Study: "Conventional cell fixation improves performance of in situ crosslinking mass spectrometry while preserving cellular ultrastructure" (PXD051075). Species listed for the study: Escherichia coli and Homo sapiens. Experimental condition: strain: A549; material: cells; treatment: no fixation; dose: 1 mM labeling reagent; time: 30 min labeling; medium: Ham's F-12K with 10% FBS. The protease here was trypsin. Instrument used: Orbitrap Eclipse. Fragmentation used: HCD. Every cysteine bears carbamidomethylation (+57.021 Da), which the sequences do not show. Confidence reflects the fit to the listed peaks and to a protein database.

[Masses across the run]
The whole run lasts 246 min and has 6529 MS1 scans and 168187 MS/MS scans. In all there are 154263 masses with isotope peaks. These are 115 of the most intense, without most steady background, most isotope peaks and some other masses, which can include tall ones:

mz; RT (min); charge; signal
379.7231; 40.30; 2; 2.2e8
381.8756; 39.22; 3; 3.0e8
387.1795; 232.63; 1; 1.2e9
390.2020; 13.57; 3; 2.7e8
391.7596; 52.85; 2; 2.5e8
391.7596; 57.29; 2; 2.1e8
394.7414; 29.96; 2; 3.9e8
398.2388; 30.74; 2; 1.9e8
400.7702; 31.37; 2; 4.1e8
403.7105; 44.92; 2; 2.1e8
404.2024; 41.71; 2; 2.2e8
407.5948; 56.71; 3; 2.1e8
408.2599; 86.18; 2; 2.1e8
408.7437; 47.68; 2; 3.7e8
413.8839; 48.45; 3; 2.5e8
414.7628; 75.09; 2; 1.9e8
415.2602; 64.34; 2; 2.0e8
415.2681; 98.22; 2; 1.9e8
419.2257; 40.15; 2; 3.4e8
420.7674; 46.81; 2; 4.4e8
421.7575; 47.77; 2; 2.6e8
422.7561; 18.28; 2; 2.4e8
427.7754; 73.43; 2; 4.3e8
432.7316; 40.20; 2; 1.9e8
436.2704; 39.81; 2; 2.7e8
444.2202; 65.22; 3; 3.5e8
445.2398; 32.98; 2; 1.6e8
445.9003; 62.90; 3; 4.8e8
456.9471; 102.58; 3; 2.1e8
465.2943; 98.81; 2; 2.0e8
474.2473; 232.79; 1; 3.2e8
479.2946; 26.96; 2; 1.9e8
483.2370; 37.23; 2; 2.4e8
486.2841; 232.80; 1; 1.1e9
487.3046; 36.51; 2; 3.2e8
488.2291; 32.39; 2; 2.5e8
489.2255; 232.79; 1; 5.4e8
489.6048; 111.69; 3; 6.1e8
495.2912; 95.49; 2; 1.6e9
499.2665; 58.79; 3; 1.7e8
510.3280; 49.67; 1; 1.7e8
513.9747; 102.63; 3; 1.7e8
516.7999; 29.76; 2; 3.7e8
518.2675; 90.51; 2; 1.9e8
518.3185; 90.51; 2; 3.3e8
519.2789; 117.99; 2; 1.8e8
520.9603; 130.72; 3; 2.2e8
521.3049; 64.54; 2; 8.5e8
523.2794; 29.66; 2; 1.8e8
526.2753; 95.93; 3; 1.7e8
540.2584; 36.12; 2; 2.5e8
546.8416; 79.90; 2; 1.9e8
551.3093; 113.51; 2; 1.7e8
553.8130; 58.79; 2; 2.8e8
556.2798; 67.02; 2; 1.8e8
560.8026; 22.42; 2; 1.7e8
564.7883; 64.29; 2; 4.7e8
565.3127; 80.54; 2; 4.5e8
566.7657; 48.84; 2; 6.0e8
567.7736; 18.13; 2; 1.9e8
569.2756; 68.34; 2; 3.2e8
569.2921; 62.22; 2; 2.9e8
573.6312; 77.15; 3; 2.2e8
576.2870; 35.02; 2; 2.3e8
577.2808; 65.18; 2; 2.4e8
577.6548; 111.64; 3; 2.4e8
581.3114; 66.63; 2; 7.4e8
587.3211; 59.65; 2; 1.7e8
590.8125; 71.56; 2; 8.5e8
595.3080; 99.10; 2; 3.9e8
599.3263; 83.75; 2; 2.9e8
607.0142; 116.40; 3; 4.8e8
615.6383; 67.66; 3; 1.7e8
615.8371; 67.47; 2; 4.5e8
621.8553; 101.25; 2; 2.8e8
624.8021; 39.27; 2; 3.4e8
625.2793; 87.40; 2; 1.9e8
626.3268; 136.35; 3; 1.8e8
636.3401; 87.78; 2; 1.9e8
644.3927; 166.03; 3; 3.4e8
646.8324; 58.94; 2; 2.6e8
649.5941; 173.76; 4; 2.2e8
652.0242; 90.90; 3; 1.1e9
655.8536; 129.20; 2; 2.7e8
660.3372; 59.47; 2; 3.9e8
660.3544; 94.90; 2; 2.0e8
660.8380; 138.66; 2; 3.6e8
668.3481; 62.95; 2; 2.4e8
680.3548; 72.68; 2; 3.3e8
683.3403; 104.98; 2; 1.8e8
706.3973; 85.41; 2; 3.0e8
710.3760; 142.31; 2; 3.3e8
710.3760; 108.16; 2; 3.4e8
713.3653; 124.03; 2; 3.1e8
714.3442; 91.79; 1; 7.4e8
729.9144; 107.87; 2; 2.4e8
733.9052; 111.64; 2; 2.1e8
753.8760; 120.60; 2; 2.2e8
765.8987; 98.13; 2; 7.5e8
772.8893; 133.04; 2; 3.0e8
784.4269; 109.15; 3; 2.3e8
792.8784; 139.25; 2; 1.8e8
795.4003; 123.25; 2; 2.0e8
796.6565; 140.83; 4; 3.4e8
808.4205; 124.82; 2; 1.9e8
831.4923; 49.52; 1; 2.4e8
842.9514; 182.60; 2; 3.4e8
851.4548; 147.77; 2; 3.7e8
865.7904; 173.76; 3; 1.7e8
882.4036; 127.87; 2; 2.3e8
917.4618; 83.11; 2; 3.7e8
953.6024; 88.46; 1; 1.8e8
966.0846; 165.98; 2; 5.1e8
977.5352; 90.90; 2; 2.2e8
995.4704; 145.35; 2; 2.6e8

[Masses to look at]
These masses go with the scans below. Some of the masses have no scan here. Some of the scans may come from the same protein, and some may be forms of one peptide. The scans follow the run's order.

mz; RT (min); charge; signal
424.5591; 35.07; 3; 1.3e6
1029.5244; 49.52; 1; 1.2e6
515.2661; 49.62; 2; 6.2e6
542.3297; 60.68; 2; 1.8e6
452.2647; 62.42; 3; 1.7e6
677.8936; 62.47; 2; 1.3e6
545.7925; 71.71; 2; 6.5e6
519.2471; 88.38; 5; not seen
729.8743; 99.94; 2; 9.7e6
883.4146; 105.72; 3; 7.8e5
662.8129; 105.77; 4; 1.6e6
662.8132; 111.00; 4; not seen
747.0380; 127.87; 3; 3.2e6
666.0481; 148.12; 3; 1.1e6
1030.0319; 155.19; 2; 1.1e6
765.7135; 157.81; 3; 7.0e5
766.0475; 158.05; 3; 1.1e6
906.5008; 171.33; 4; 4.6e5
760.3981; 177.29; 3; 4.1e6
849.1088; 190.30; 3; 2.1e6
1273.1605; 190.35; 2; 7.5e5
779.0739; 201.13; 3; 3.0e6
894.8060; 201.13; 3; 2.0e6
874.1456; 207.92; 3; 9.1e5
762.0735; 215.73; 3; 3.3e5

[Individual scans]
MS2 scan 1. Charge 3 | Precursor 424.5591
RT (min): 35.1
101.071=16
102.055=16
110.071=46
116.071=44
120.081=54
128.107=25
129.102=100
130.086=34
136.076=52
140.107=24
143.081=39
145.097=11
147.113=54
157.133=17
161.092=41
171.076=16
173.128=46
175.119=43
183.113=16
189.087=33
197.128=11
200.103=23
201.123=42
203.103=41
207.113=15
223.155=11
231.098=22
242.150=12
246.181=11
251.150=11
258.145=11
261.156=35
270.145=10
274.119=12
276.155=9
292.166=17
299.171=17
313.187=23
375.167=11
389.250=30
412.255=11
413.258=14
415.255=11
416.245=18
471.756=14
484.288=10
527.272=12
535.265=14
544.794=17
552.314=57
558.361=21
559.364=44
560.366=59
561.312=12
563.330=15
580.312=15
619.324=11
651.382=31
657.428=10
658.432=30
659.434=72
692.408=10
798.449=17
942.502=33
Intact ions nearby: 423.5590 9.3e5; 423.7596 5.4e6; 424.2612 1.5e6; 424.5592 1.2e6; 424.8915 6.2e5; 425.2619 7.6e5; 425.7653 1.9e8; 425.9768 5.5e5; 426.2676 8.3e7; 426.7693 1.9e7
Matches:
#1 VTEGSFVYKGGK (prob. 0.99)
Protein: Rab GDP dissociation inhibitor beta (GDI2, P50395)
Marked peaks: 129.102 (y1-18) | 552.314 (y5) | 120.081 (imm(F)) | 147.113 (y1) | 136.076 (imm(Y)) | 173.128 (a2) | 201.123 (b2) | 261.156 (y3) | 130.086 (y1-17) | 942.502 (y9) | 651.382 (y6) | 389.250 (y4) | 798.449 (y7) | 102.055 (imm(E)) | 183.113 (b2-18) | 471.756 (y9^2) | 527.272 (y10-18^2)

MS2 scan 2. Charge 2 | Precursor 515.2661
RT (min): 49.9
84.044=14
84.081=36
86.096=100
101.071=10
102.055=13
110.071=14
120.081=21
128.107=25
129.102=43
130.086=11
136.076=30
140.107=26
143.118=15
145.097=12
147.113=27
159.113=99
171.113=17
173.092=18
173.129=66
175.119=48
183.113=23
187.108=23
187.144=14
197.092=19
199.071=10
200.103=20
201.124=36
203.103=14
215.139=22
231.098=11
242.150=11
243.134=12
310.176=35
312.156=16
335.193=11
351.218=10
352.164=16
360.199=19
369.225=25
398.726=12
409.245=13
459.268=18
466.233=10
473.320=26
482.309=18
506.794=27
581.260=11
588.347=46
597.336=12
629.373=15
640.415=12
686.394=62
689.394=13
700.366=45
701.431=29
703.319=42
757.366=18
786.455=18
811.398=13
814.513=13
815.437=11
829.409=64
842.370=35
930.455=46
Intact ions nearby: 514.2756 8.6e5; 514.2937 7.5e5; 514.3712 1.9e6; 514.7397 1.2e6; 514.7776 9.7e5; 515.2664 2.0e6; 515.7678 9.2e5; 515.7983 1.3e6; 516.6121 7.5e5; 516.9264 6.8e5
Compared with scan 1, the neutral mass is about 242.14 Da lighter. Shared peaks include that scan's b2 and y1. Moved by the same mass: that scan's y5 to 310.176 (y2 here), y6 to 409.245 (y3 here), y9 to 700.366 (y6 here).
Matches:
#1 VTEGSFVYK (prob. 0.99)
Protein: Rab GDP dissociation inhibitor beta (GDI2, P50395)
Marked peaks: 173.129 (a2) | 829.409 (y7) | 930.455 (y8) | 700.366 (y6) | 129.102 (y1-18) | 84.081 (imm(K-17)) | 201.124 (b2) | 310.176 (y2) | 136.076 (imm(Y)) | 147.113 (y1) | 183.113 (b2-18) | 120.081 (imm(F)) | 312.156 (b3-18) | 84.044 (imm(E-18)) | 811.398 (y7-18) | 409.245 (y3) | 102.055 (imm(E)) | 130.086 (y1-17)
Apparently also in the isolation window: SVNFDMTSK, 2+, precursor 514.74. Ions: 187.108 (b2) | 335.193 (y3) | 466.233 (y4) | 581.260 (y5) | 842.370 (y7)

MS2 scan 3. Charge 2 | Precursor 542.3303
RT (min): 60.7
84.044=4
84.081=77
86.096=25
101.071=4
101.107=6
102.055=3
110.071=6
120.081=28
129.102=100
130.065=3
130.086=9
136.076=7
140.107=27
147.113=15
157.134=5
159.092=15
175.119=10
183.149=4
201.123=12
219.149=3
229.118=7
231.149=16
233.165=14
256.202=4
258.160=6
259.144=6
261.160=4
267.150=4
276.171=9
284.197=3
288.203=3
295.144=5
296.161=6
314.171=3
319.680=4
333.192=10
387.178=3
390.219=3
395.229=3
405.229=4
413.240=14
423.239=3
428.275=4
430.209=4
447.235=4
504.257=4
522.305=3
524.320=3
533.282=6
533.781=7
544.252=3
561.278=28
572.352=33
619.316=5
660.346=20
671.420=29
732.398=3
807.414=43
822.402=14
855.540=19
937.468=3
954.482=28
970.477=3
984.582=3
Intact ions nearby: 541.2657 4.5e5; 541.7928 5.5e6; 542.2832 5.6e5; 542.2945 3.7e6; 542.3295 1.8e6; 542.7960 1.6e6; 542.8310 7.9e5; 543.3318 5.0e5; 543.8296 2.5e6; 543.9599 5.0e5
Matches:
#1 VEK(+56.03)VGQVIR (prob. 0.90)
Protein: Rab GDP dissociation inhibitor beta (GDI2, P50395)
Marked peaks: 572.352 (y5) | 671.420 (y6) | 86.096 (imm(L/I)) | 855.540 (y7) | 413.240 (b3) | 201.123 (a2) | 175.119 (y1) | 229.118 (b2) | 428.275 (y7^2) | 101.071 (imm(Q)) | 84.044 (imm(E-18)) | 395.229 (b3-18) | 288.203 (y2) | 984.582 (y8) | 390.219 (b7-17^2) | 102.055 (imm(E))

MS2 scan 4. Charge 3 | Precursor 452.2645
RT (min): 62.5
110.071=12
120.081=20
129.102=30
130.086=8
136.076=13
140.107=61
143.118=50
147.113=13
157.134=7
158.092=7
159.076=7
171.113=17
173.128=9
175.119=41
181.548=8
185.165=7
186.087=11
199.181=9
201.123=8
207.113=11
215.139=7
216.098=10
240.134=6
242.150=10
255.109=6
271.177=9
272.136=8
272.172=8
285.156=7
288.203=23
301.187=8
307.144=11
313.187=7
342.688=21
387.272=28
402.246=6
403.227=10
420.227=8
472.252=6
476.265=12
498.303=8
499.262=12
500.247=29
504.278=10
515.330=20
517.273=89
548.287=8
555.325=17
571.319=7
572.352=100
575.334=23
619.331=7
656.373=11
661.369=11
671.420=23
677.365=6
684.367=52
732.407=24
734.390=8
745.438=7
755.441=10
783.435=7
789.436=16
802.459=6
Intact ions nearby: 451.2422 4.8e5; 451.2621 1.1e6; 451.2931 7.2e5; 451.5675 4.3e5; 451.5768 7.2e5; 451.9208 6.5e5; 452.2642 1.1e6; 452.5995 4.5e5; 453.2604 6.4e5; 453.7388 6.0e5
Against scan 3, the neutral mass is about 271.13 Da heavier. Shared peaks include scan 3's y1, y2, y5 and y6. Shifted by that mass: that scan's b2 to 500.247 (b4 here), b3 to 684.367 (b5 here).
Matches:
#1 DRVEK(+56.03)VGQVIR (prob. 0.90)
Protein: Rab GDP dissociation inhibitor beta (GDI2, P50395)
Marked peaks: 572.352 (y5) | 684.367 (b5) | 175.119 (y1) | 500.247 (b4) | 387.272 (y3) | 288.203 (y2) | 671.420 (y6) | 342.688 (b5^2) | 515.330 (y4) | 555.325 (y5-17) | 656.373 (a5) | 755.441 (a6) | 271.177 (y2-17) | 498.303 (y4-17) | 272.136 (b2) | 285.156 (internal VGQ) | 158.092 (y1-17) | 783.435 (b6) | 255.109 (b2-17) | 472.252 (a4)

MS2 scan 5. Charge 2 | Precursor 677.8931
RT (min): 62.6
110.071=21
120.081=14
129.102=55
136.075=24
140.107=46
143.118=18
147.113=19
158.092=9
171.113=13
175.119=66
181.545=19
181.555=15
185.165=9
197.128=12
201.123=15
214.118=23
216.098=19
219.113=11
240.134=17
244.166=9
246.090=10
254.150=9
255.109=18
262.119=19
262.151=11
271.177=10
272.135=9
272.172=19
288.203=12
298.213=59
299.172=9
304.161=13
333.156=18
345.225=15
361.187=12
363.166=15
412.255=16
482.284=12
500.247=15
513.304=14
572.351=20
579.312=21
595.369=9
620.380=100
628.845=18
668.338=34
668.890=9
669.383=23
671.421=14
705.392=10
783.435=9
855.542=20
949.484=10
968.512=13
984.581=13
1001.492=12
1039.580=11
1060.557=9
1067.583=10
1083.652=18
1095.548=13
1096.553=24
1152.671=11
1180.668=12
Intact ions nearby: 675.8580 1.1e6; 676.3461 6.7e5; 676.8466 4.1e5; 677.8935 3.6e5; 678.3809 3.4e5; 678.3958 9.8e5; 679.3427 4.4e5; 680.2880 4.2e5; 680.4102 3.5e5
The same neutral mass as scan 4, at another charge and at about the same time. Shared peaks include that scan's b2, b4, b6, y1, y2, y5 and y6.
Matches:
#1 DRVEK(+56.03)VGQVIR (prob. 0.90)
Protein: Rab GDP dissociation inhibitor beta (GDI2, P50395)
Marked peaks: 620.380 (y10^2) | 175.119 (y1) | 669.383 (precursor-17^2) | 855.542 (y7) | 572.351 (y5) | 255.109 (b2-17) | 1083.652 (y9) | 500.247 (b4) | 671.421 (y6) | 968.512 (b8) | 984.581 (y8) | 1180.668 (b10) | 288.203 (y2) | 1152.671 (a10) | 1067.583 (b9) | 271.177 (y2-17) | 158.092 (y1-17) | 783.435 (b6) | 668.890 (precursor-18^2) | 272.135 (b2)

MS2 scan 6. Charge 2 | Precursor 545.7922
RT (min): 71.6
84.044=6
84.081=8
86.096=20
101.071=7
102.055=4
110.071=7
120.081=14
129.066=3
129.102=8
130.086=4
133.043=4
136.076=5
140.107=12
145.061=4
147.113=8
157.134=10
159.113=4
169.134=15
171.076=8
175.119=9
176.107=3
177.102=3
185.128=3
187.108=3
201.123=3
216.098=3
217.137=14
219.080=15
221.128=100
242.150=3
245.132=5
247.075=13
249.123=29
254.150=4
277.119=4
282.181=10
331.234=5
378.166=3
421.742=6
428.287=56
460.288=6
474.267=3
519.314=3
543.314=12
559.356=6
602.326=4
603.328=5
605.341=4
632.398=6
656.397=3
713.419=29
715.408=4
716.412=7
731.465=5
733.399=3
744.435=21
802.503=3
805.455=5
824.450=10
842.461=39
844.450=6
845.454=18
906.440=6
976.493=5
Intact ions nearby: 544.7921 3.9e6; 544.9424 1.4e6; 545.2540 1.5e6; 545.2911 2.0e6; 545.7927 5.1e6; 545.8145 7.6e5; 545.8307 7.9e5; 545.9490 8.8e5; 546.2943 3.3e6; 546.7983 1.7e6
Matches:
#1 TFEGIDPK(+56.03)K (prob. 0.90)
Protein: Rab GDP dissociation inhibitor beta (GDI2, P50395)
Marked peaks: 221.128 (a2) | 428.287 (y3) | 842.461 (y7) | 249.123 (b2) | 713.419 (y6) | 86.096 (imm(L/I)) | 120.081 (imm(F)) | 543.314 (y4) | 824.450 (y7-18) | 282.181 (internal PK(+56.03)) | 129.102 (y1-18) | 147.113 (y1) | 84.081 (imm(K-17)) | 84.044 (imm(E-18)) | 331.234 (y2) | 277.119 (internal FE) | 102.055 (imm(E)) | 130.086 (y1-17) | 656.397 (y5) | 378.166 (b3)

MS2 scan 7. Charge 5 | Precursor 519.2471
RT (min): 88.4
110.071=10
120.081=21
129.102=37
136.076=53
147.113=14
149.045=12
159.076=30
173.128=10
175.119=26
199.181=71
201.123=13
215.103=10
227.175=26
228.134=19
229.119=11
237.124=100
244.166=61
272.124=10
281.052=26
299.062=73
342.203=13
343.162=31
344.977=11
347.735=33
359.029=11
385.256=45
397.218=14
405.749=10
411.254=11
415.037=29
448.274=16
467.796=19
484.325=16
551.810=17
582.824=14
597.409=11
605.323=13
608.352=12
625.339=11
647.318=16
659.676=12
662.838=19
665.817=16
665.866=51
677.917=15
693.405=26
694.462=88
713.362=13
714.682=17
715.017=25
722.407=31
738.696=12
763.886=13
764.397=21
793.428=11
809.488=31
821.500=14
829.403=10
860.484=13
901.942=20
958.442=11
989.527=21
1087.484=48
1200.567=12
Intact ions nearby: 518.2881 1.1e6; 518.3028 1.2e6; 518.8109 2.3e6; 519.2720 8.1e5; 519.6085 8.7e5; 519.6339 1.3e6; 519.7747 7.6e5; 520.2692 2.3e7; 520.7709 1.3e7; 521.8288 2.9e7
Matches:
#1 TYDATTHFETTCDDIKNIYKR (prob. 0.99)
Protein: Rab GDP dissociation inhibitor beta (GDI2, P50395)
Marked peaks: 237.124 (a2) | 136.076 (imm(Y)) | 693.405 (y5) | 175.119 (y1) | 715.017 (y17^3 isotope) | 120.081 (imm(F)) | 901.942 (y14^2) | 467.796 (y7^2) | 662.838 (y10^2) | 714.682 (y17^3) | 647.318 (y15^3) | 821.500 (y6) | 582.824 (y9^2) | 763.886 (y12^2) | 713.362 (y11^2) | 411.254 (y6^2) | 110.071 (imm(H))

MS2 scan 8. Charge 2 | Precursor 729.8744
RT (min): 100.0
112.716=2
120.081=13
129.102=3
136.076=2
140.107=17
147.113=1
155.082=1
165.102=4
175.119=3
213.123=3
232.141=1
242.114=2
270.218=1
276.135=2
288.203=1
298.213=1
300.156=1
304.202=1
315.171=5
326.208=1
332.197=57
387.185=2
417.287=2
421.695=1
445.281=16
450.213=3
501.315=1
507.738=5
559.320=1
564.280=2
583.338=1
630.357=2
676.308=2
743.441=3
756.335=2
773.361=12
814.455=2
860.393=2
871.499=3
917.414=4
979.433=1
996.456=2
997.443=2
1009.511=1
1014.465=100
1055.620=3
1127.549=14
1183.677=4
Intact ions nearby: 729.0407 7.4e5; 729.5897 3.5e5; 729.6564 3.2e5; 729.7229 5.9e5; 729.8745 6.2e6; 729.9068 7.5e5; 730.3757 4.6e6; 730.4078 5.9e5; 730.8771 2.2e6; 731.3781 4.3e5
Matches:
#1 FK(+56.03)IPGSPPESMGR (prob. 0.90)
Protein: Rab GDP dissociation inhibitor beta (GDI2, P50395)
Marked peaks: 1014.465 (y10) | 332.197 (b2) | 445.281 (b3) | 1127.549 (y11) | 120.081 (imm(F)) | 773.361 (y7) | 315.171 (b2-17) | 507.738 (y10^2) | 917.414 (y9) | 175.119 (y1) | 450.213 (y4) | 387.185 (y7^2) | 997.443 (y10-17) | 417.287 (a3) | 996.456 (y10-18) | 860.393 (y8) | 564.280 (y11^2) | 756.335 (y7-17) | 242.114 (internal PGS) | 676.308 (y6) | 304.202 (a2) | 155.082 (internal PG) | 232.141 (y2) | 298.213 (internal K(+56.03)I) | 270.218 (internal K(+56.03)I-28) | 421.695 (y8-18^2)

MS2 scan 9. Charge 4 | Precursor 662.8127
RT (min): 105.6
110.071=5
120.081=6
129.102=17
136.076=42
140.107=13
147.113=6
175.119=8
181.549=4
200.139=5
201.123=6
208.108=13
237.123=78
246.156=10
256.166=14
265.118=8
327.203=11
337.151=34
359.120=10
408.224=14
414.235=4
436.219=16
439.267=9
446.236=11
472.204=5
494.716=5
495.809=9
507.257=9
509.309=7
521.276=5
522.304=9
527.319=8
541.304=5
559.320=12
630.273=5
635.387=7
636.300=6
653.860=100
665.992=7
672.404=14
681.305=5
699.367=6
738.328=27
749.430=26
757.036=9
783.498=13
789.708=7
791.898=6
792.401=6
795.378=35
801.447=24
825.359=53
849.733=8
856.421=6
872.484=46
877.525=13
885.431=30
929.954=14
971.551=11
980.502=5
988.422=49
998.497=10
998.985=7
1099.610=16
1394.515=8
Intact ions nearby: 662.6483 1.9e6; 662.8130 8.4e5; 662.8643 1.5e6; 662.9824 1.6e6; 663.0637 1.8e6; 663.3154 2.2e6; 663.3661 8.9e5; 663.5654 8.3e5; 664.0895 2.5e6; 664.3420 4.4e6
Against scan 7, this peptide measures about 56.02 Da heavier. Recurring here: that scan's y1. Shifted by that mass, divided by the ion's charge: that scan's y5 to 749.430, y6 to 877.525, y6^2 to 439.267, y7^2 to 495.809, y12^2 to 791.898.
Matches:
#1 TYDATTHFETTCDDIKNIYK(+56.03)R (prob. 0.85)
Protein: Rab GDP dissociation inhibitor beta (GDI2, P50395)
Marked peaks: 237.123 (a2) | 136.076 (imm(Y)) | 795.378 (y19^3) | 749.430 (y5) | 929.954 (y14^2) | 877.525 (y6) | 495.809 (y7^2) | 522.304 (y3) | 439.267 (y6^2) | 757.036 (y18^3) | 175.119 (y1) | 849.733 (y20^3) | 265.118 (b2) | 635.387 (y4) | 665.992 (y15^3) | 792.401 (y12^2 isotope) | 856.421 (y13^2) | 120.081 (imm(F)) | 791.898 (y12^2) | 110.071 (imm(H))

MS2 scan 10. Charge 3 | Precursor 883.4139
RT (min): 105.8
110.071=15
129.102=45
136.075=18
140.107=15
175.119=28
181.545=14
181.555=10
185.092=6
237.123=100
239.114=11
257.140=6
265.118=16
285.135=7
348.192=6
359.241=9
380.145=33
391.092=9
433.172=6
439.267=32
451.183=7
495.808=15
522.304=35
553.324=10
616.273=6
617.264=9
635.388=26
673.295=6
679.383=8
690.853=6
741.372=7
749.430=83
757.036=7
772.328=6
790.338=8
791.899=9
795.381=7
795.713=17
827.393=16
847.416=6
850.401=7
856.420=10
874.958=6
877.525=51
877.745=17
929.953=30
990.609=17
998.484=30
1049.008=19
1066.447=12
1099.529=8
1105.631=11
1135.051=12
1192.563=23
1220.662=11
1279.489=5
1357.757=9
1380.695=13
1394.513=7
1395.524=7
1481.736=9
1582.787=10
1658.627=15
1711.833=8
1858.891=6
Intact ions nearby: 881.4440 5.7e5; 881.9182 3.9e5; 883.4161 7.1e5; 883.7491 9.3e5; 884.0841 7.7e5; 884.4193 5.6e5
Same neutral mass as scan 9, in a different charge state and at about the same time. Recurring here: scan 9's y6, y6^2, y7^2, y12^2, y13^2, y14^2, y18^3 and y19^3.
Matches:
#1 TYDATTHFETTCDDIKNIYK(+56.03)R (prob. 0.90)
Protein: Rab GDP dissociation inhibitor beta (GDI2, P50395)
Marked peaks: 237.123 (a2) | 749.430 (y5) | 877.525 (y6) | 522.304 (y3) | 380.145 (b3) | 439.267 (y6^2) | 998.484 (y15^2) | 929.953 (y14^2) | 175.119 (y1) | 635.388 (y4) | 1192.563 (y19^2) | 1049.008 (y16^2) | 136.075 (imm(Y)) | 795.713 (y19^3 isotope) | 990.609 (y7) | 877.745 (precursor-17^3) | 265.118 (b2) | 110.071 (imm(H)) | 495.808 (y7^2) | 1658.627 (b14) | 1380.695 (y10) | 1135.051 (y18^2) | 1066.447 (b9) | 1105.631 (y8) | 239.114 (internal TH) | 1220.662 (y9) | 1582.787 (y12) | 856.420 (y13^2) | 553.324 (y8^2) | 791.899 (y12^2) | 391.092 (internal CDD) | 1481.736 (y11) | 359.241 (y2) | 1099.529 (y17^2) | 790.338 (b7) | 1711.833 (y13) | 451.183 (b4) | 757.036 (y18^3) | 795.381 (y19^3) | 285.135 (internal HF) | 741.372 (y11^2) | 690.853 (y10^2) | 1858.891 (y14) | 257.140 (internal HF-28) | 348.192 (internal YK(+56.03)) | 847.416 (y13-18^2) | 772.328 (b7-18) | 433.172 (b4-18)

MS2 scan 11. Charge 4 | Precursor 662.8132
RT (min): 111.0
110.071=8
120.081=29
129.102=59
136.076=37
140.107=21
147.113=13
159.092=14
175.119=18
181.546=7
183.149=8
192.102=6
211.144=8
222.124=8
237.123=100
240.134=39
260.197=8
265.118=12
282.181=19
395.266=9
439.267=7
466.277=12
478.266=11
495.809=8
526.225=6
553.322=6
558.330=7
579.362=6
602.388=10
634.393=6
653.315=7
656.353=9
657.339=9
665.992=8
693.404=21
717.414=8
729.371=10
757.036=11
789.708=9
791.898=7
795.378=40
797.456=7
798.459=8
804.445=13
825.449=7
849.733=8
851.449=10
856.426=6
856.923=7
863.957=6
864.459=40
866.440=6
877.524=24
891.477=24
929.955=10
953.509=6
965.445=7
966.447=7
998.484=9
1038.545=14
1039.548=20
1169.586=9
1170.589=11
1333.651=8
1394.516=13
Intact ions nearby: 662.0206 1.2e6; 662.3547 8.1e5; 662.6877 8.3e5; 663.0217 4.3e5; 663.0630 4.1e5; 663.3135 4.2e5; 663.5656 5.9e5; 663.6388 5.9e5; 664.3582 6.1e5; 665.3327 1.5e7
The same precursor as scan 9, but 5 min later. A modification may sit on another residue here, which would move the fragments between the two sites. The peaks in common include that scan's y7^2, y12^2, y13^2, y14^2, y15^3, y18^3, y19^3 and y20^3.
Matches:
#1 TYDATTHFETTCDDIK(+56.03)NIYKR (prob. 0.90)
Protein: Rab GDP dissociation inhibitor beta (GDI2, P50395)
Marked peaks: 237.123 (a2) | 795.378 (y19^3) | 136.076 (imm(Y)) | 120.081 (imm(F)) | 877.524 (y6) | 693.404 (y5) | 175.119 (y1) | 265.118 (b2) | 466.277 (y3) | 757.036 (y18^3) | 929.955 (y14^2) | 998.484 (y15^2) | 110.071 (imm(H)) | 665.992 (y15^3) | 495.809 (y7^2) | 849.733 (y20^3) | 791.898 (y12^2) | 856.923 (y13^2 isotope) | 439.267 (y6^2) | 553.322 (y8^2) | 579.362 (y4) | 856.426 (y13^2)

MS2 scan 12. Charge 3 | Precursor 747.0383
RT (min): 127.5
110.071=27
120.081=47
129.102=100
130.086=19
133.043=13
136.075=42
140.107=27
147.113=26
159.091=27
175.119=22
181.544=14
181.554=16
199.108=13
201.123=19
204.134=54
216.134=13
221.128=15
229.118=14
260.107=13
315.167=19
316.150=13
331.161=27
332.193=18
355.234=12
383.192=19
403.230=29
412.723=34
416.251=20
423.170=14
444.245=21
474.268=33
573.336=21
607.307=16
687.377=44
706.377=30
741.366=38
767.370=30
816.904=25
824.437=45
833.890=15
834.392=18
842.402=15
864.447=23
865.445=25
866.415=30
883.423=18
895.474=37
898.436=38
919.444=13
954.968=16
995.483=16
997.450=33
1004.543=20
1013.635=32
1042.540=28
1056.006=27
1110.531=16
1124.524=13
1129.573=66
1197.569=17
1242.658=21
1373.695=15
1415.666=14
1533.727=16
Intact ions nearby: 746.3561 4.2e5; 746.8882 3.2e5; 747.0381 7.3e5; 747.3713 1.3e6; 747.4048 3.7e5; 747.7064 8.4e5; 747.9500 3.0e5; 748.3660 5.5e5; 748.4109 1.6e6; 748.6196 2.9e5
Matches:
#1 KSDIYVCMISFAHNVAAQGK (prob. 0.99)
Protein: Rab GDP dissociation inhibitor beta (GDI2, P50395)
Marked peaks: 129.102 (y1-18) | 1129.573 (y11) | 204.134 (y2) | 120.081 (imm(F)) | 824.437 (y8) | 687.377 (y7) | 136.075 (imm(Y)) | 898.436 (y16^2) | 741.366 (precursor-17^3) | 895.474 (y9) | 412.723 (y8^2) | 474.268 (y5) | 997.450 (b8) | 767.370 (y14^2) | 866.415 (b7) | 706.377 (b6) | 403.230 (y4) | 1042.540 (y10) | 1056.006 (y19^2) | 110.071 (imm(H)) | 331.161 (b3) | 147.113 (y1) | 816.904 (y15^2) | 444.245 (b4) | 573.336 (y6) | 1242.658 (y12) | 416.251 (a4) | 201.123 (internal IS) | 130.086 (y1-17) | 315.167 (y3-17) | 883.423 (b15^2) | 834.392 (b14^2 isotope) | 332.193 (y3) | 1197.569 (b10) | 1533.727 (y14) | 954.968 (y17^2) | 607.307 (b5) | 1110.531 (b9) | 833.890 (b14^2) | 1373.695 (y13) | 229.118 (internal DI) | 423.170 (internal YVC) | 1415.666 (b12) | 199.108 (b2-17) | 216.134 (b2) | 133.043 (imm(C(cam))) | 316.150 (internal SDI) | 260.107 (internal VC)

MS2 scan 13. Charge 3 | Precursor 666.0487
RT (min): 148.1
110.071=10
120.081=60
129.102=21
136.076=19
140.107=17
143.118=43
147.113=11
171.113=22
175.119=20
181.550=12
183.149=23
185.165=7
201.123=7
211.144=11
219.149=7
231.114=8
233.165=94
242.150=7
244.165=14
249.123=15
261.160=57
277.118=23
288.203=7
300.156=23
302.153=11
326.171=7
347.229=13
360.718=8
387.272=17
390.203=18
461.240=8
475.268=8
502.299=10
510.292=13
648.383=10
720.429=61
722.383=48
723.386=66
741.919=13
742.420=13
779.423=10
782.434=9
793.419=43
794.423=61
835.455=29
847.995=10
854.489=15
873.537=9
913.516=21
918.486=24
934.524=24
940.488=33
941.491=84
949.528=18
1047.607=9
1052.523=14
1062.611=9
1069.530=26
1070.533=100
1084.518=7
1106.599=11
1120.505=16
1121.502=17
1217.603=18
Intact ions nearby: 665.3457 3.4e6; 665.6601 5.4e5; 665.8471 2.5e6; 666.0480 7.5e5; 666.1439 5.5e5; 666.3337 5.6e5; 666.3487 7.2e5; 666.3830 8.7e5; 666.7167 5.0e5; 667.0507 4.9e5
Matches:
#1 GLMLVHNK(+56.03)LVDPLYSIK (prob. 0.90)
Protein: Glucosamine-6-phosphate deaminase 1 (GNPDA1, P46926)
Marked peaks: 720.429 (y6) | 143.118 (a2) | 835.455 (y7) | 934.524 (y8) | 171.113 (b2) | 913.516 (y15^2) | 129.102 (y1-18) | 136.076 (imm(Y)) | 949.528 (b8) | 742.420 (y12^2 isotope) | 510.292 (y4) | 347.229 (y3) | 741.919 (y12^2) | 147.113 (y1) | 302.153 (b3) | 847.995 (y14^2) | 110.071 (imm(H)) | 1062.611 (b9) | 1047.607 (y9) | 475.268 (b8^2) | 461.240 (internal PLYS) | 360.718 (y6^2) | 326.171 (internal DPL)

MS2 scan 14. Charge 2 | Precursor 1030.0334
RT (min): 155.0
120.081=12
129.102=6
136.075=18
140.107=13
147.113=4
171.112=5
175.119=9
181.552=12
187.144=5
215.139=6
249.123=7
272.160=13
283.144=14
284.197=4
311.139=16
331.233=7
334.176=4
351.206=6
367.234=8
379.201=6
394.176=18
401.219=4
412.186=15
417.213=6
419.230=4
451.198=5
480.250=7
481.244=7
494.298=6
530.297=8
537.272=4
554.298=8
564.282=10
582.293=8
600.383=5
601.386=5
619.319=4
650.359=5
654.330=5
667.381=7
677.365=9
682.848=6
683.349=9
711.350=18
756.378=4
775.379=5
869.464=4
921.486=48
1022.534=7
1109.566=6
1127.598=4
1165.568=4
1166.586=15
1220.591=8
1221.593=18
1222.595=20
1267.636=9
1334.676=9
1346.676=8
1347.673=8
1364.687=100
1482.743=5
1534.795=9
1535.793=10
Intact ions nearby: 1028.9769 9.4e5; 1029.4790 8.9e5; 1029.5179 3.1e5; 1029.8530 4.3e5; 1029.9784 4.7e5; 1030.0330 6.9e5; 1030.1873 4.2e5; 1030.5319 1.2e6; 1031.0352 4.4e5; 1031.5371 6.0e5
Matches:
#1 YFTLGLPTGSTPLGCYK(+56.03)K (prob. 0.90)
Protein: Glucosamine-6-phosphate deaminase 1 (GNPDA1, P46926) (or a close relative)
Marked peaks: 1364.687 (y12) | 921.486 (y7) | 394.176 (b3-18) | 136.075 (imm(Y)) | 711.350 (y5) | 311.139 (b2) | 1166.586 (y10) | 412.186 (b3) | 283.144 (a2) | 272.160 (internal TLG) | 120.081 (imm(F)) | 564.282 (b5-18) | 1535.793 (y14 isotope) | 677.365 (b6-18) | 1267.636 (y11) | 1534.795 (y14) | 683.349 (y12^2 isotope) | 582.293 (b5) | 1347.673 (y12-17) | 1346.676 (y12-18) | 554.298 (a5) | 249.123 (internal FT) | 331.233 (y2) | 1022.534 (y8) | 682.848 (y12^2) | 215.139 (internal TL) | 129.102 (y1-18) | 494.298 (y3) | 1109.566 (y9) | 171.112 (internal LG) | 187.144 (internal TL-28) | 654.330 (y4) | 775.379 (internal PLGCYK(+56.03)) | 284.197 (internal LGL) | 147.113 (y1) | 419.230 (internal FTLG)

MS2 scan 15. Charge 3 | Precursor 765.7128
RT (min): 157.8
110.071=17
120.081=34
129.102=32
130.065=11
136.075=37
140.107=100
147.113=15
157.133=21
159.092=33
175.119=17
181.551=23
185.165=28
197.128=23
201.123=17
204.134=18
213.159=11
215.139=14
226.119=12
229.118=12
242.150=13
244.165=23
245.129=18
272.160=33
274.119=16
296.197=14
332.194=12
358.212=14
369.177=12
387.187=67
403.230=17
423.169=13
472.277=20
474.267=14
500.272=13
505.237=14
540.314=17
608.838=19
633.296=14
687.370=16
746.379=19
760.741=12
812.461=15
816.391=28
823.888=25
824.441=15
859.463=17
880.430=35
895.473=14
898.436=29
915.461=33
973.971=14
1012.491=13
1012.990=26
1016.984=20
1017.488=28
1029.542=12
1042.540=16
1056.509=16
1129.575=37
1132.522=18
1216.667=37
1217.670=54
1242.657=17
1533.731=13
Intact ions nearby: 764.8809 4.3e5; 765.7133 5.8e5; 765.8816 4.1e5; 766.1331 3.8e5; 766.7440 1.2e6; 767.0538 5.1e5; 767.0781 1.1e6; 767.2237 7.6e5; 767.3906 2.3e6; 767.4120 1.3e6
Relative to scan 12, this peptide measures about 56.02 Da heavier. Recurring here: that scan's y5, y8, y9, y10, y11, y12, y14 and y16^2. Shifted by that mass: scan 12's b2 to 272.160, b3 to 387.187, b4 to 500.272.
Matches:
#1 K(+56.03)SDIYVCMISFAHNVAAQGK (prob. 0.90)
Protein: Rab GDP dissociation inhibitor beta (GDI2, P50395)
Marked peaks: 387.187 (b3) | 136.075 (imm(Y)) | 1129.575 (y11) | 120.081 (imm(F)) | 272.160 (b2) | 129.102 (y1-18) | 898.436 (y16^2) | 1012.990 (y18^2 isotope) | 244.165 (a2) | 157.133 (a1) | 472.277 (a4) | 204.134 (y2) | 1242.657 (y12) | 403.230 (y4) | 110.071 (imm(H)) | 1042.540 (y10) | 147.113 (y1) | 824.441 (y8) | 474.267 (y5) | 895.473 (y9) | 1533.731 (y14) | 500.272 (b4) | 1012.491 (y18^2) | 423.169 (internal YVC) | 242.150 (internal VAA) | 332.194 (y3) | 369.177 (b3-18)

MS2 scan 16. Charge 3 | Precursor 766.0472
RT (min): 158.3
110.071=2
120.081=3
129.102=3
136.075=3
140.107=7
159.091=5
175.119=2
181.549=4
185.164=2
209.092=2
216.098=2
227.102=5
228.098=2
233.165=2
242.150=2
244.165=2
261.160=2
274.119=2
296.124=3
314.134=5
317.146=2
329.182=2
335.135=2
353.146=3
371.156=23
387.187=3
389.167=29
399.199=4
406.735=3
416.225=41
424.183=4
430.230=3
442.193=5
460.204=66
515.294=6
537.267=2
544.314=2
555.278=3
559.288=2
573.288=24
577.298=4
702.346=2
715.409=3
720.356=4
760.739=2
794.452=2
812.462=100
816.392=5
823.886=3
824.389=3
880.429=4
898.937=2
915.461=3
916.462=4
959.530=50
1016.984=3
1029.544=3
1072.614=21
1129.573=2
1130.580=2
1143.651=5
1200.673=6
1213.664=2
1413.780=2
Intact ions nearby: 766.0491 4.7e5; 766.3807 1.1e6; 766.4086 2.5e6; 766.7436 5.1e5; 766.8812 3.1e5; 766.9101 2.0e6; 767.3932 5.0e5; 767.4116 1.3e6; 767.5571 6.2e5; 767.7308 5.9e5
Matches:
#1 KSDIYVCMISFAHNVAAQGK(+56.03) via the M+1 peak (prob. 0.20)
#2 K(+56.03)SDIYVCMISFAHNVAAQGK via the M+1 peak (prob. 0.20)
Protein: Rab GDP dissociation inhibitor beta (GDI2, P50395), if the peptide is right
Marked peaks under the best match: 314.134 (b3-17) | 120.081 (imm(F)) | 136.075 (imm(Y)) | 242.150 (y2-18) | 110.071 (imm(H))

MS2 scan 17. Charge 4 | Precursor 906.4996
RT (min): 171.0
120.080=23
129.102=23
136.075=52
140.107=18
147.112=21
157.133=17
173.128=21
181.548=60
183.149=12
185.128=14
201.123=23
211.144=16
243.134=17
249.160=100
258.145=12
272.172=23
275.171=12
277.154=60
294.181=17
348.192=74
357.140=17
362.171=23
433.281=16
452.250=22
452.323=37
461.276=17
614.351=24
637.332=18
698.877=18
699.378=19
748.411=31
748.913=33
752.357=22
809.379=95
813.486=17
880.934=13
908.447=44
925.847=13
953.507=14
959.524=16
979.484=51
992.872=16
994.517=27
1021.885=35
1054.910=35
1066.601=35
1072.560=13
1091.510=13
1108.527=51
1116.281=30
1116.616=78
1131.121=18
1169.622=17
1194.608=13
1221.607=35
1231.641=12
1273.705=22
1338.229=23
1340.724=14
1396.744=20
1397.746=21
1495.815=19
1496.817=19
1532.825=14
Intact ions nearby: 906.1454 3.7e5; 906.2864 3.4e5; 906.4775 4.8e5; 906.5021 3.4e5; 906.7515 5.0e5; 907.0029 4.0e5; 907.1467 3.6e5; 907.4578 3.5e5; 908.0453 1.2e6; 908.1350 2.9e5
Matches:
#1 YIAIVSTTVETK(+56.03)EPEKEIRPALELLEPIEQK (prob. 0.40)
Protein: Rab GDP dissociation inhibitor beta (GDI2, P50395), if the peptide is right
Marked peaks: 249.160 (a2) | 1116.616 (y29^3 isotope) | 348.192 (b3) | 277.154 (b2) | 136.075 (imm(Y)) | 1066.601 (y18^2) | 1054.910 (y27^3) | 1021.885 (y26^3) | 1116.281 (y29^3) | 614.351 (y5) | 129.102 (y1-18) | 1338.229 (y22^2) | 1273.705 (y21^2) | 147.112 (y1) | 1496.817 (b26-17^2) | 1131.121 (y19^2) | 461.276 (b4) | 433.281 (a4) | 992.872 (y25^3) | 275.171 (y2) | 258.145 (y2-17)

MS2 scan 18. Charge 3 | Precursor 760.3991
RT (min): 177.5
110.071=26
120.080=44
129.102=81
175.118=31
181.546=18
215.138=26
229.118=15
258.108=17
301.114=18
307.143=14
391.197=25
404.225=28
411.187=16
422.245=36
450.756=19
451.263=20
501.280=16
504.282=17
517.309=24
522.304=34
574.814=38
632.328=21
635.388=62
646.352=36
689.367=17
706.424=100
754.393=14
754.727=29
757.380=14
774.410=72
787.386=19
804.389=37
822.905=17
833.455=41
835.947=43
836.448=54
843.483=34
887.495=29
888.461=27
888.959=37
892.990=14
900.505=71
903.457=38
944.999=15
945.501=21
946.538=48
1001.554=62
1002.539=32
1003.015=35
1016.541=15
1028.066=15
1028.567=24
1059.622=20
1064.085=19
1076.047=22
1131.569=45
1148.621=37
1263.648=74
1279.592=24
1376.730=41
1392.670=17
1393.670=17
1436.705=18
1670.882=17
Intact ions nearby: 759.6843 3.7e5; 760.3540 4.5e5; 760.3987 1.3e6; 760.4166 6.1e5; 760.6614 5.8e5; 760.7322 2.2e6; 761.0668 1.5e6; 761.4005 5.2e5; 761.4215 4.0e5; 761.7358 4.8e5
Matches:
#1 KFDLGQDVIDFTGHALALYR (prob. 0.99)
Protein: Rab GDP dissociation inhibitor beta (GDI2, P50395) (or a close relative)
Marked peaks: 706.424 (y6) | 1263.648 (y11) | 900.505 (y8) | 635.388 (y5) | 1001.554 (y9) | 1131.569 (b10) | 120.080 (imm(F)) | 1376.730 (y12) | 903.457 (b8) | 574.814 (y10^2) | 1148.621 (y10) | 888.959 (y16^2 isotope) | 804.389 (b7) | 422.245 (y7^2) | 522.304 (y4) | 843.483 (y7) | 175.118 (y1) | 754.727 (precursor-17^3) | 888.461 (y16^2) | 110.071 (imm(H)) | 391.197 (b3) | 1076.047 (y19^2) | 945.501 (y17^2 isotope) | 632.328 (y11^2) | 451.263 (y3) | 450.756 (y8^2) | 787.386 (b14^2) | 1436.705 (b13) | 301.114 (internal GQD) | 822.905 (b15^2) | 504.282 (b4) | 689.367 (b6) | 501.280 (y9^2) | 1016.541 (b9) | 229.118 (internal DL) | 944.999 (y17^2) | 754.393 (precursor-18^3)

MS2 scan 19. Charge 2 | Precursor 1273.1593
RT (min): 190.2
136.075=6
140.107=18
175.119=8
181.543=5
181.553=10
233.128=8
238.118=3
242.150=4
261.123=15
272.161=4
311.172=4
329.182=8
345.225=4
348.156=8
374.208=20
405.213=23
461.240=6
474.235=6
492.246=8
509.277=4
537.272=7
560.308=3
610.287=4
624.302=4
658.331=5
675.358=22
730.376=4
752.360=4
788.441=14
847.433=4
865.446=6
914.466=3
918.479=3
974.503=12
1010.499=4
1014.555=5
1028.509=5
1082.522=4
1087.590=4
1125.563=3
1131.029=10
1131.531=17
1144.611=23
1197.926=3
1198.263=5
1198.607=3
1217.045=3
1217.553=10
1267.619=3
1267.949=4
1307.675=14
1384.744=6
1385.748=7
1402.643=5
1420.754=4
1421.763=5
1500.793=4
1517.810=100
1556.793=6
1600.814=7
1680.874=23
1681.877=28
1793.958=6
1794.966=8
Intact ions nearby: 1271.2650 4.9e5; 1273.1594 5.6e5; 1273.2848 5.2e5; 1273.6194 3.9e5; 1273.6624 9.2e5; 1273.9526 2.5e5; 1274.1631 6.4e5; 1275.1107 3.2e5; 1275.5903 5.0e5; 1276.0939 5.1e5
Matches:
#1 YGK(+56.03)SPYLYPLYGLGELPQGFAR (prob. 0.90)
Protein: Rab GDP dissociation inhibitor beta (GDI2, P50395) (or a close relative)
Marked peaks: 1517.810 (y14) | 1681.877 (y15 isotope) | 405.213 (b3) | 1680.874 (y15) | 1144.611 (y11) | 675.358 (y6) | 374.208 (internal PYL) | 261.123 (internal PY) | 788.441 (y7) | 1307.675 (y12) | 974.503 (y9) | 233.128 (internal PY-28) | 329.182 (internal GK(+56.03)S) | 175.119 (y1) | 1794.966 (y16 isotope) | 492.246 (b4) | 348.156 (internal SPY) | 537.272 (internal PYLY) | 136.075 (imm(Y)) | 865.446 (b7) | 1793.958 (y16) | 474.235 (b4-18) | 461.240 (internal SPYL) | 658.331 (y6-17) | 1421.763 (y13 isotope) | 1028.509 (b8) | 272.161 (internal K(+56.03)S) | 242.150 (internal GK(+56.03)) | 847.433 (b7-18) | 1010.499 (b8-18) | 1087.590 (y10) | 1420.754 (y13) | 752.360 (b6) | 1500.793 (y14-17) | 311.172 (internal GK(+56.03)S-18) | 1125.563 (b9)

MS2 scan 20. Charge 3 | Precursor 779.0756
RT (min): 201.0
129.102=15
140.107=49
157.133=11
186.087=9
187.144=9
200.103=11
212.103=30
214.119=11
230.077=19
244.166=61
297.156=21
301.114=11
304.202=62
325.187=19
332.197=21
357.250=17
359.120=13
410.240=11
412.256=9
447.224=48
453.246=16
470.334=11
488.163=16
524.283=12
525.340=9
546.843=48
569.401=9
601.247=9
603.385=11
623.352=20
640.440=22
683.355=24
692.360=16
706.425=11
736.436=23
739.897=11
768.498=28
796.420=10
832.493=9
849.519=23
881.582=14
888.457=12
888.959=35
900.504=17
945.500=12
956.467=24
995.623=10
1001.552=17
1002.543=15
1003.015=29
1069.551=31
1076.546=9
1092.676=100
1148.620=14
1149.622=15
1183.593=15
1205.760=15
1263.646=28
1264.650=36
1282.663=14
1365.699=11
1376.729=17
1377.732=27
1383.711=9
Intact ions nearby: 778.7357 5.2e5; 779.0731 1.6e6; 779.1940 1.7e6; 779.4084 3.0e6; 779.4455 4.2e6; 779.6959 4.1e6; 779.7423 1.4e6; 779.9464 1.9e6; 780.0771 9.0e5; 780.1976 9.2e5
Matches:
#1 K(+56.03)FDLGQDVIDFTGHALALYR (prob. 0.40)
Protein: Rab GDP dissociation inhibitor beta (GDI2, P50395) (or a close relative), if the peptide is right
Marked peaks: 304.202 (a2) | 447.224 (b3) | 1264.650 (y11 isotope) | 1263.646 (y11) | 1377.732 (y12 isotope) | 332.197 (b2) | 1001.552 (y9) | 900.504 (y8) | 1376.729 (y12) | 1149.622 (y10 isotope) | 1148.620 (y10) | 888.457 (y16^2) | 706.425 (y6) | 157.133 (a1)

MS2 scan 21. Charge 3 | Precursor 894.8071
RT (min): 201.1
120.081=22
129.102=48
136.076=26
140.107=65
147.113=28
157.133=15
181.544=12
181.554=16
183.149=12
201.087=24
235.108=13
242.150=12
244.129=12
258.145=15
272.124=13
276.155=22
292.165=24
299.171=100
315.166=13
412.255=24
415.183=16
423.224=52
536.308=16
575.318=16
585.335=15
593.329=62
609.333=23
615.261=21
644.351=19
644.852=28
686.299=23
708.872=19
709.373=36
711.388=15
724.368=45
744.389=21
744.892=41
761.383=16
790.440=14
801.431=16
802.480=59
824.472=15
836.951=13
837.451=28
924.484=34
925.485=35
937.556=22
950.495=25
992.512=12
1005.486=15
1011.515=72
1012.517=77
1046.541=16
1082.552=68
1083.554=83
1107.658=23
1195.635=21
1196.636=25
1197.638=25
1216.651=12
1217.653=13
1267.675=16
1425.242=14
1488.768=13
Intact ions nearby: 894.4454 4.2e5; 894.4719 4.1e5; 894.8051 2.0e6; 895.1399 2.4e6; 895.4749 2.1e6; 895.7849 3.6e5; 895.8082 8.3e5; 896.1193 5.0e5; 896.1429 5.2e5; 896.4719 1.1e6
Matches:
#1 GGK(+56.03)IYKVPSTEAEALASSLMGLFEK (prob. 0.85)
Protein: Rab GDP dissociation inhibitor beta (GDI2, P50395)
Marked peaks: 299.171 (b3) | 1083.554 (y10 isotope) | 1012.517 (y9 isotope) | 1011.515 (y9) | 1082.552 (y10) | 593.329 (y5) | 802.480 (b7) | 423.224 (y3) | 129.102 (y1-18) | 724.368 (y6) | 925.485 (y8 isotope) | 924.484 (y8) | 644.852 (b12^2 isotope) | 147.113 (y1) | 837.451 (y7) | 136.076 (imm(Y)) | 1197.638 (y11 2nd isotope) | 1196.636 (y11 isotope) | 412.255 (b4) | 292.165 (internal YK) | 201.087 (internal EA) | 120.081 (imm(F)) | 276.155 (y2) | 1195.635 (y11) | 744.389 (b14^2) | 615.261 (internal PSTEAE) | 644.351 (b12^2) | 708.872 (b13^2) | 575.318 (b5) | 415.183 (internal PSTE) | 536.308 (y4) | 258.145 (y2-18) | 1217.653 (b11 isotope) | 272.124 (internal AEA) | 1216.651 (b11) | 242.150 (internal GK(+56.03))

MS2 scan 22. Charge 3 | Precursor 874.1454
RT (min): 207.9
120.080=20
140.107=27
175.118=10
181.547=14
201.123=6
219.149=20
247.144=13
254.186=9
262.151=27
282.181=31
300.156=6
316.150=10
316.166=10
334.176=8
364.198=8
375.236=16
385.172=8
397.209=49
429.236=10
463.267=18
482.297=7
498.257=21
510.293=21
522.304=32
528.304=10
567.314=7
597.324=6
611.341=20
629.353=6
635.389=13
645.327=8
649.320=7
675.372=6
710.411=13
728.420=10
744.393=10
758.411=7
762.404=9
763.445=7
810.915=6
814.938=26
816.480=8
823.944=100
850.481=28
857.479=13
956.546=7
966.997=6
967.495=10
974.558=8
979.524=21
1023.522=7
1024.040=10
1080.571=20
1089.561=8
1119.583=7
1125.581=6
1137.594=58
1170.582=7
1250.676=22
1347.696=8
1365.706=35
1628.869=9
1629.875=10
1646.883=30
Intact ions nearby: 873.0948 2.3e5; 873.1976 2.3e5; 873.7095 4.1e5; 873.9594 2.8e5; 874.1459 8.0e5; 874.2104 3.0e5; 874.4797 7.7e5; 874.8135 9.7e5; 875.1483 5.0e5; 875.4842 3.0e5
Matches:
#1 FVSISDLLVPK(+56.03)DLGTESQIFISR (prob. 0.90)
Protein: Rab GDP dissociation inhibitor beta (GDI2, P50395)
Marked peaks: 823.944 (y14^2) | 1137.594 (y10) | 397.209 (internal PK(+56.03)D) | 1365.706 (y12) | 522.304 (y4) | 282.181 (internal PK(+56.03)) | 1646.883 (y14) | 850.481 (y7) | 262.151 (y2) | 814.938 (y14-18^2) | 1250.676 (y11) | 510.293 (internal PK(+56.03)DL) | 979.524 (y8) | 120.080 (imm(F)) | 219.149 (a2) | 1080.571 (y9) | 375.236 (y3) | 635.389 (y5) | 247.144 (b2) | 857.479 (b8-18) | 1629.875 (y14-18 isotope) | 316.166 (b3-18) | 316.150 (internal ISD) | 429.236 (internal ISDL) | 175.118 (y1) | 744.393 (b7-18) | 254.186 (internal PK(+56.03)-28) | 762.404 (b7) | 1628.869 (y14-18) | 334.176 (b3) | 974.558 (b9) | 1347.696 (y12-18) | 567.314 (internal PK(+56.03)DLG) | 649.320 (b6) | 1119.583 (y10-18) | 763.445 (y6) | 956.546 (b9-18) | 300.156 (internal K(+56.03)D) | 201.123 (internal SI)

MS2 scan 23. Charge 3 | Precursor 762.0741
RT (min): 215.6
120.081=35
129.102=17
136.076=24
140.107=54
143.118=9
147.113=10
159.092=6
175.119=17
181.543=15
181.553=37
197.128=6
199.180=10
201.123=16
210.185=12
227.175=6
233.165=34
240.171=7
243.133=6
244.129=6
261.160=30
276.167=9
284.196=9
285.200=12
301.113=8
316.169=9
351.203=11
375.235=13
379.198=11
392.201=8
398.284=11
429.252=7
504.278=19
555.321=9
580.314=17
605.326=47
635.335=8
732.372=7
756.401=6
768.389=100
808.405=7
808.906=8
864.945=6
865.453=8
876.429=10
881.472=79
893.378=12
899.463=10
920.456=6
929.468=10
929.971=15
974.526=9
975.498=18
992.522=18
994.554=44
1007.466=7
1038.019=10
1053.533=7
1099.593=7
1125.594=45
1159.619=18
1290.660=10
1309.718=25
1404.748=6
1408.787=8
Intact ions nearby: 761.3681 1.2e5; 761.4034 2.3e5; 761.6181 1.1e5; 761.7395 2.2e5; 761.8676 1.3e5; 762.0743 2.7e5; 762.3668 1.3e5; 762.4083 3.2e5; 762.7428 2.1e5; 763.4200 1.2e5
Matches:
#1 FLMAN(+0.98)GQLVK(+56.03)MLLYTEVTR (prob. 0.85)
Protein: Rab GDP dissociation inhibitor beta (GDI2, P50395) (or a close relative)
Marked peaks: 768.389 (y6) | 881.472 (y7) | 605.326 (y5) | 1125.594 (y9) | 994.554 (y8) | 120.081 (imm(F)) | 233.165 (a2) | 261.160 (b2) | 1309.718 (y10) | 136.076 (imm(Y)) | 504.278 (y4) | 1159.619 (b10) | 975.498 (b9) | 580.314 (b10^2) | 175.119 (y1) | 201.123 (internal VT) | 375.235 (y3) | 876.429 (b8) | 199.180 (internal LL-28) | 1290.660 (b11) | 316.169 (internal K(+56.03)M) | 276.167 (y2) | 284.196 (internal VK(+56.03)) | 392.201 (b3) | 1408.787 (y11) | 301.113 (internal N(+0.98)GQ) | 429.252 (internal K(+56.03)ML) | 227.175 (internal LL) | 244.129 (y4-17^2) | 756.401 (precursor-17^3)

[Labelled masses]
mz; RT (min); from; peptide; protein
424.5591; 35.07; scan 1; VTEGSFVYKGGK; GDI2
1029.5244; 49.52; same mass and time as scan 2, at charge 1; VTEGSFVYK; GDI2
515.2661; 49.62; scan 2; VTEGSFVYK; GDI2
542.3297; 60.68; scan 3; VEK(+56.03)VGQVIR; GDI2
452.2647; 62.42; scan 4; DRVEK(+56.03)VGQVIR; GDI2
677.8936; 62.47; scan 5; DRVEK(+56.03)VGQVIR; GDI2
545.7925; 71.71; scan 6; TFEGIDPK(+56.03)K; GDI2
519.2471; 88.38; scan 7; TYDATTHFETTCDDIKNIYKR; GDI2
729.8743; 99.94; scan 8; FK(+56.03)IPGSPPESMGR; GDI2
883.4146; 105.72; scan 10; TYDATTHFETTCDDIKNIYK(+56.03)R; GDI2
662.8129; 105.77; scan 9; TYDATTHFETTCDDIKNIYK(+56.03)R; GDI2
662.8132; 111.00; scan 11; TYDATTHFETTCDDIK(+56.03)NIYKR; GDI2
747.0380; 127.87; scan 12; KSDIYVCMISFAHNVAAQGK; GDI2
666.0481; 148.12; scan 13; GLMLVHNK(+56.03)LVDPLYSIK; GNPDA1
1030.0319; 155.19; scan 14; YFTLGLPTGSTPLGCYK(+56.03)K; GNPDA1 (or a close relative)
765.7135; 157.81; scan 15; K(+56.03)SDIYVCMISFAHNVAAQGK; GDI2
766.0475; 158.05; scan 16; KSDIYVCMISFAHNVAAQGK(+56.03) via the M+1 peak (only a guess); GDI2, if the peptide is right
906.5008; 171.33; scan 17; YIAIVSTTVETK(+56.03)EPEKEIRPALELLEPIEQK (only a guess); GDI2, if the peptide is right
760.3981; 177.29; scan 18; KFDLGQDVIDFTGHALALYR; GDI2 (or a close relative)
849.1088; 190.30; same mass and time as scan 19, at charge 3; YGK(+56.03)SPYLYPLYGLGELPQGFAR; GDI2 (or a close relative)
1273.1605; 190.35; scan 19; YGK(+56.03)SPYLYPLYGLGELPQGFAR; GDI2 (or a close relative)
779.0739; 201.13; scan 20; K(+56.03)FDLGQDVIDFTGHALALYR (only a guess); GDI2 (or a close relative), if the peptide is right
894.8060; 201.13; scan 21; GGK(+56.03)IYKVPSTEAEALASSLMGLFEK; GDI2
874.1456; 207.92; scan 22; FVSISDLLVPK(+56.03)DLGTESQIFISR; GDI2
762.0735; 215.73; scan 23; FLMAN(+0.98)GQLVK(+56.03)MLLYTEVTR; GDI2 (or a close relative)

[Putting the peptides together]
- Scans 1, 2, 3, 4, 5, 6, 7, 8, 9, 10, 11, 12, 15, 18, 19, 21, 22 and 23: 13 peptides of Rab GDP dissociation inhibitor beta (GDI2, P50395). These scans cover residues 56-68, 80-98, 104-137, 157-165, 174-193, 219-240, 289-299, 329-348 and 380-423 of its 445 residues. 3 of the peptides could also come from a close relative. Scans 16, 17 and 20 may belong here too.
- Scans 13 and 14: 2 peptides of Glucosamine-6-phosphate deaminase 1 (GNPDA1, P46926). These scans cover residues 34-51 and 257-273 of its 289 residues. 1 of the peptides could also come from a close relative.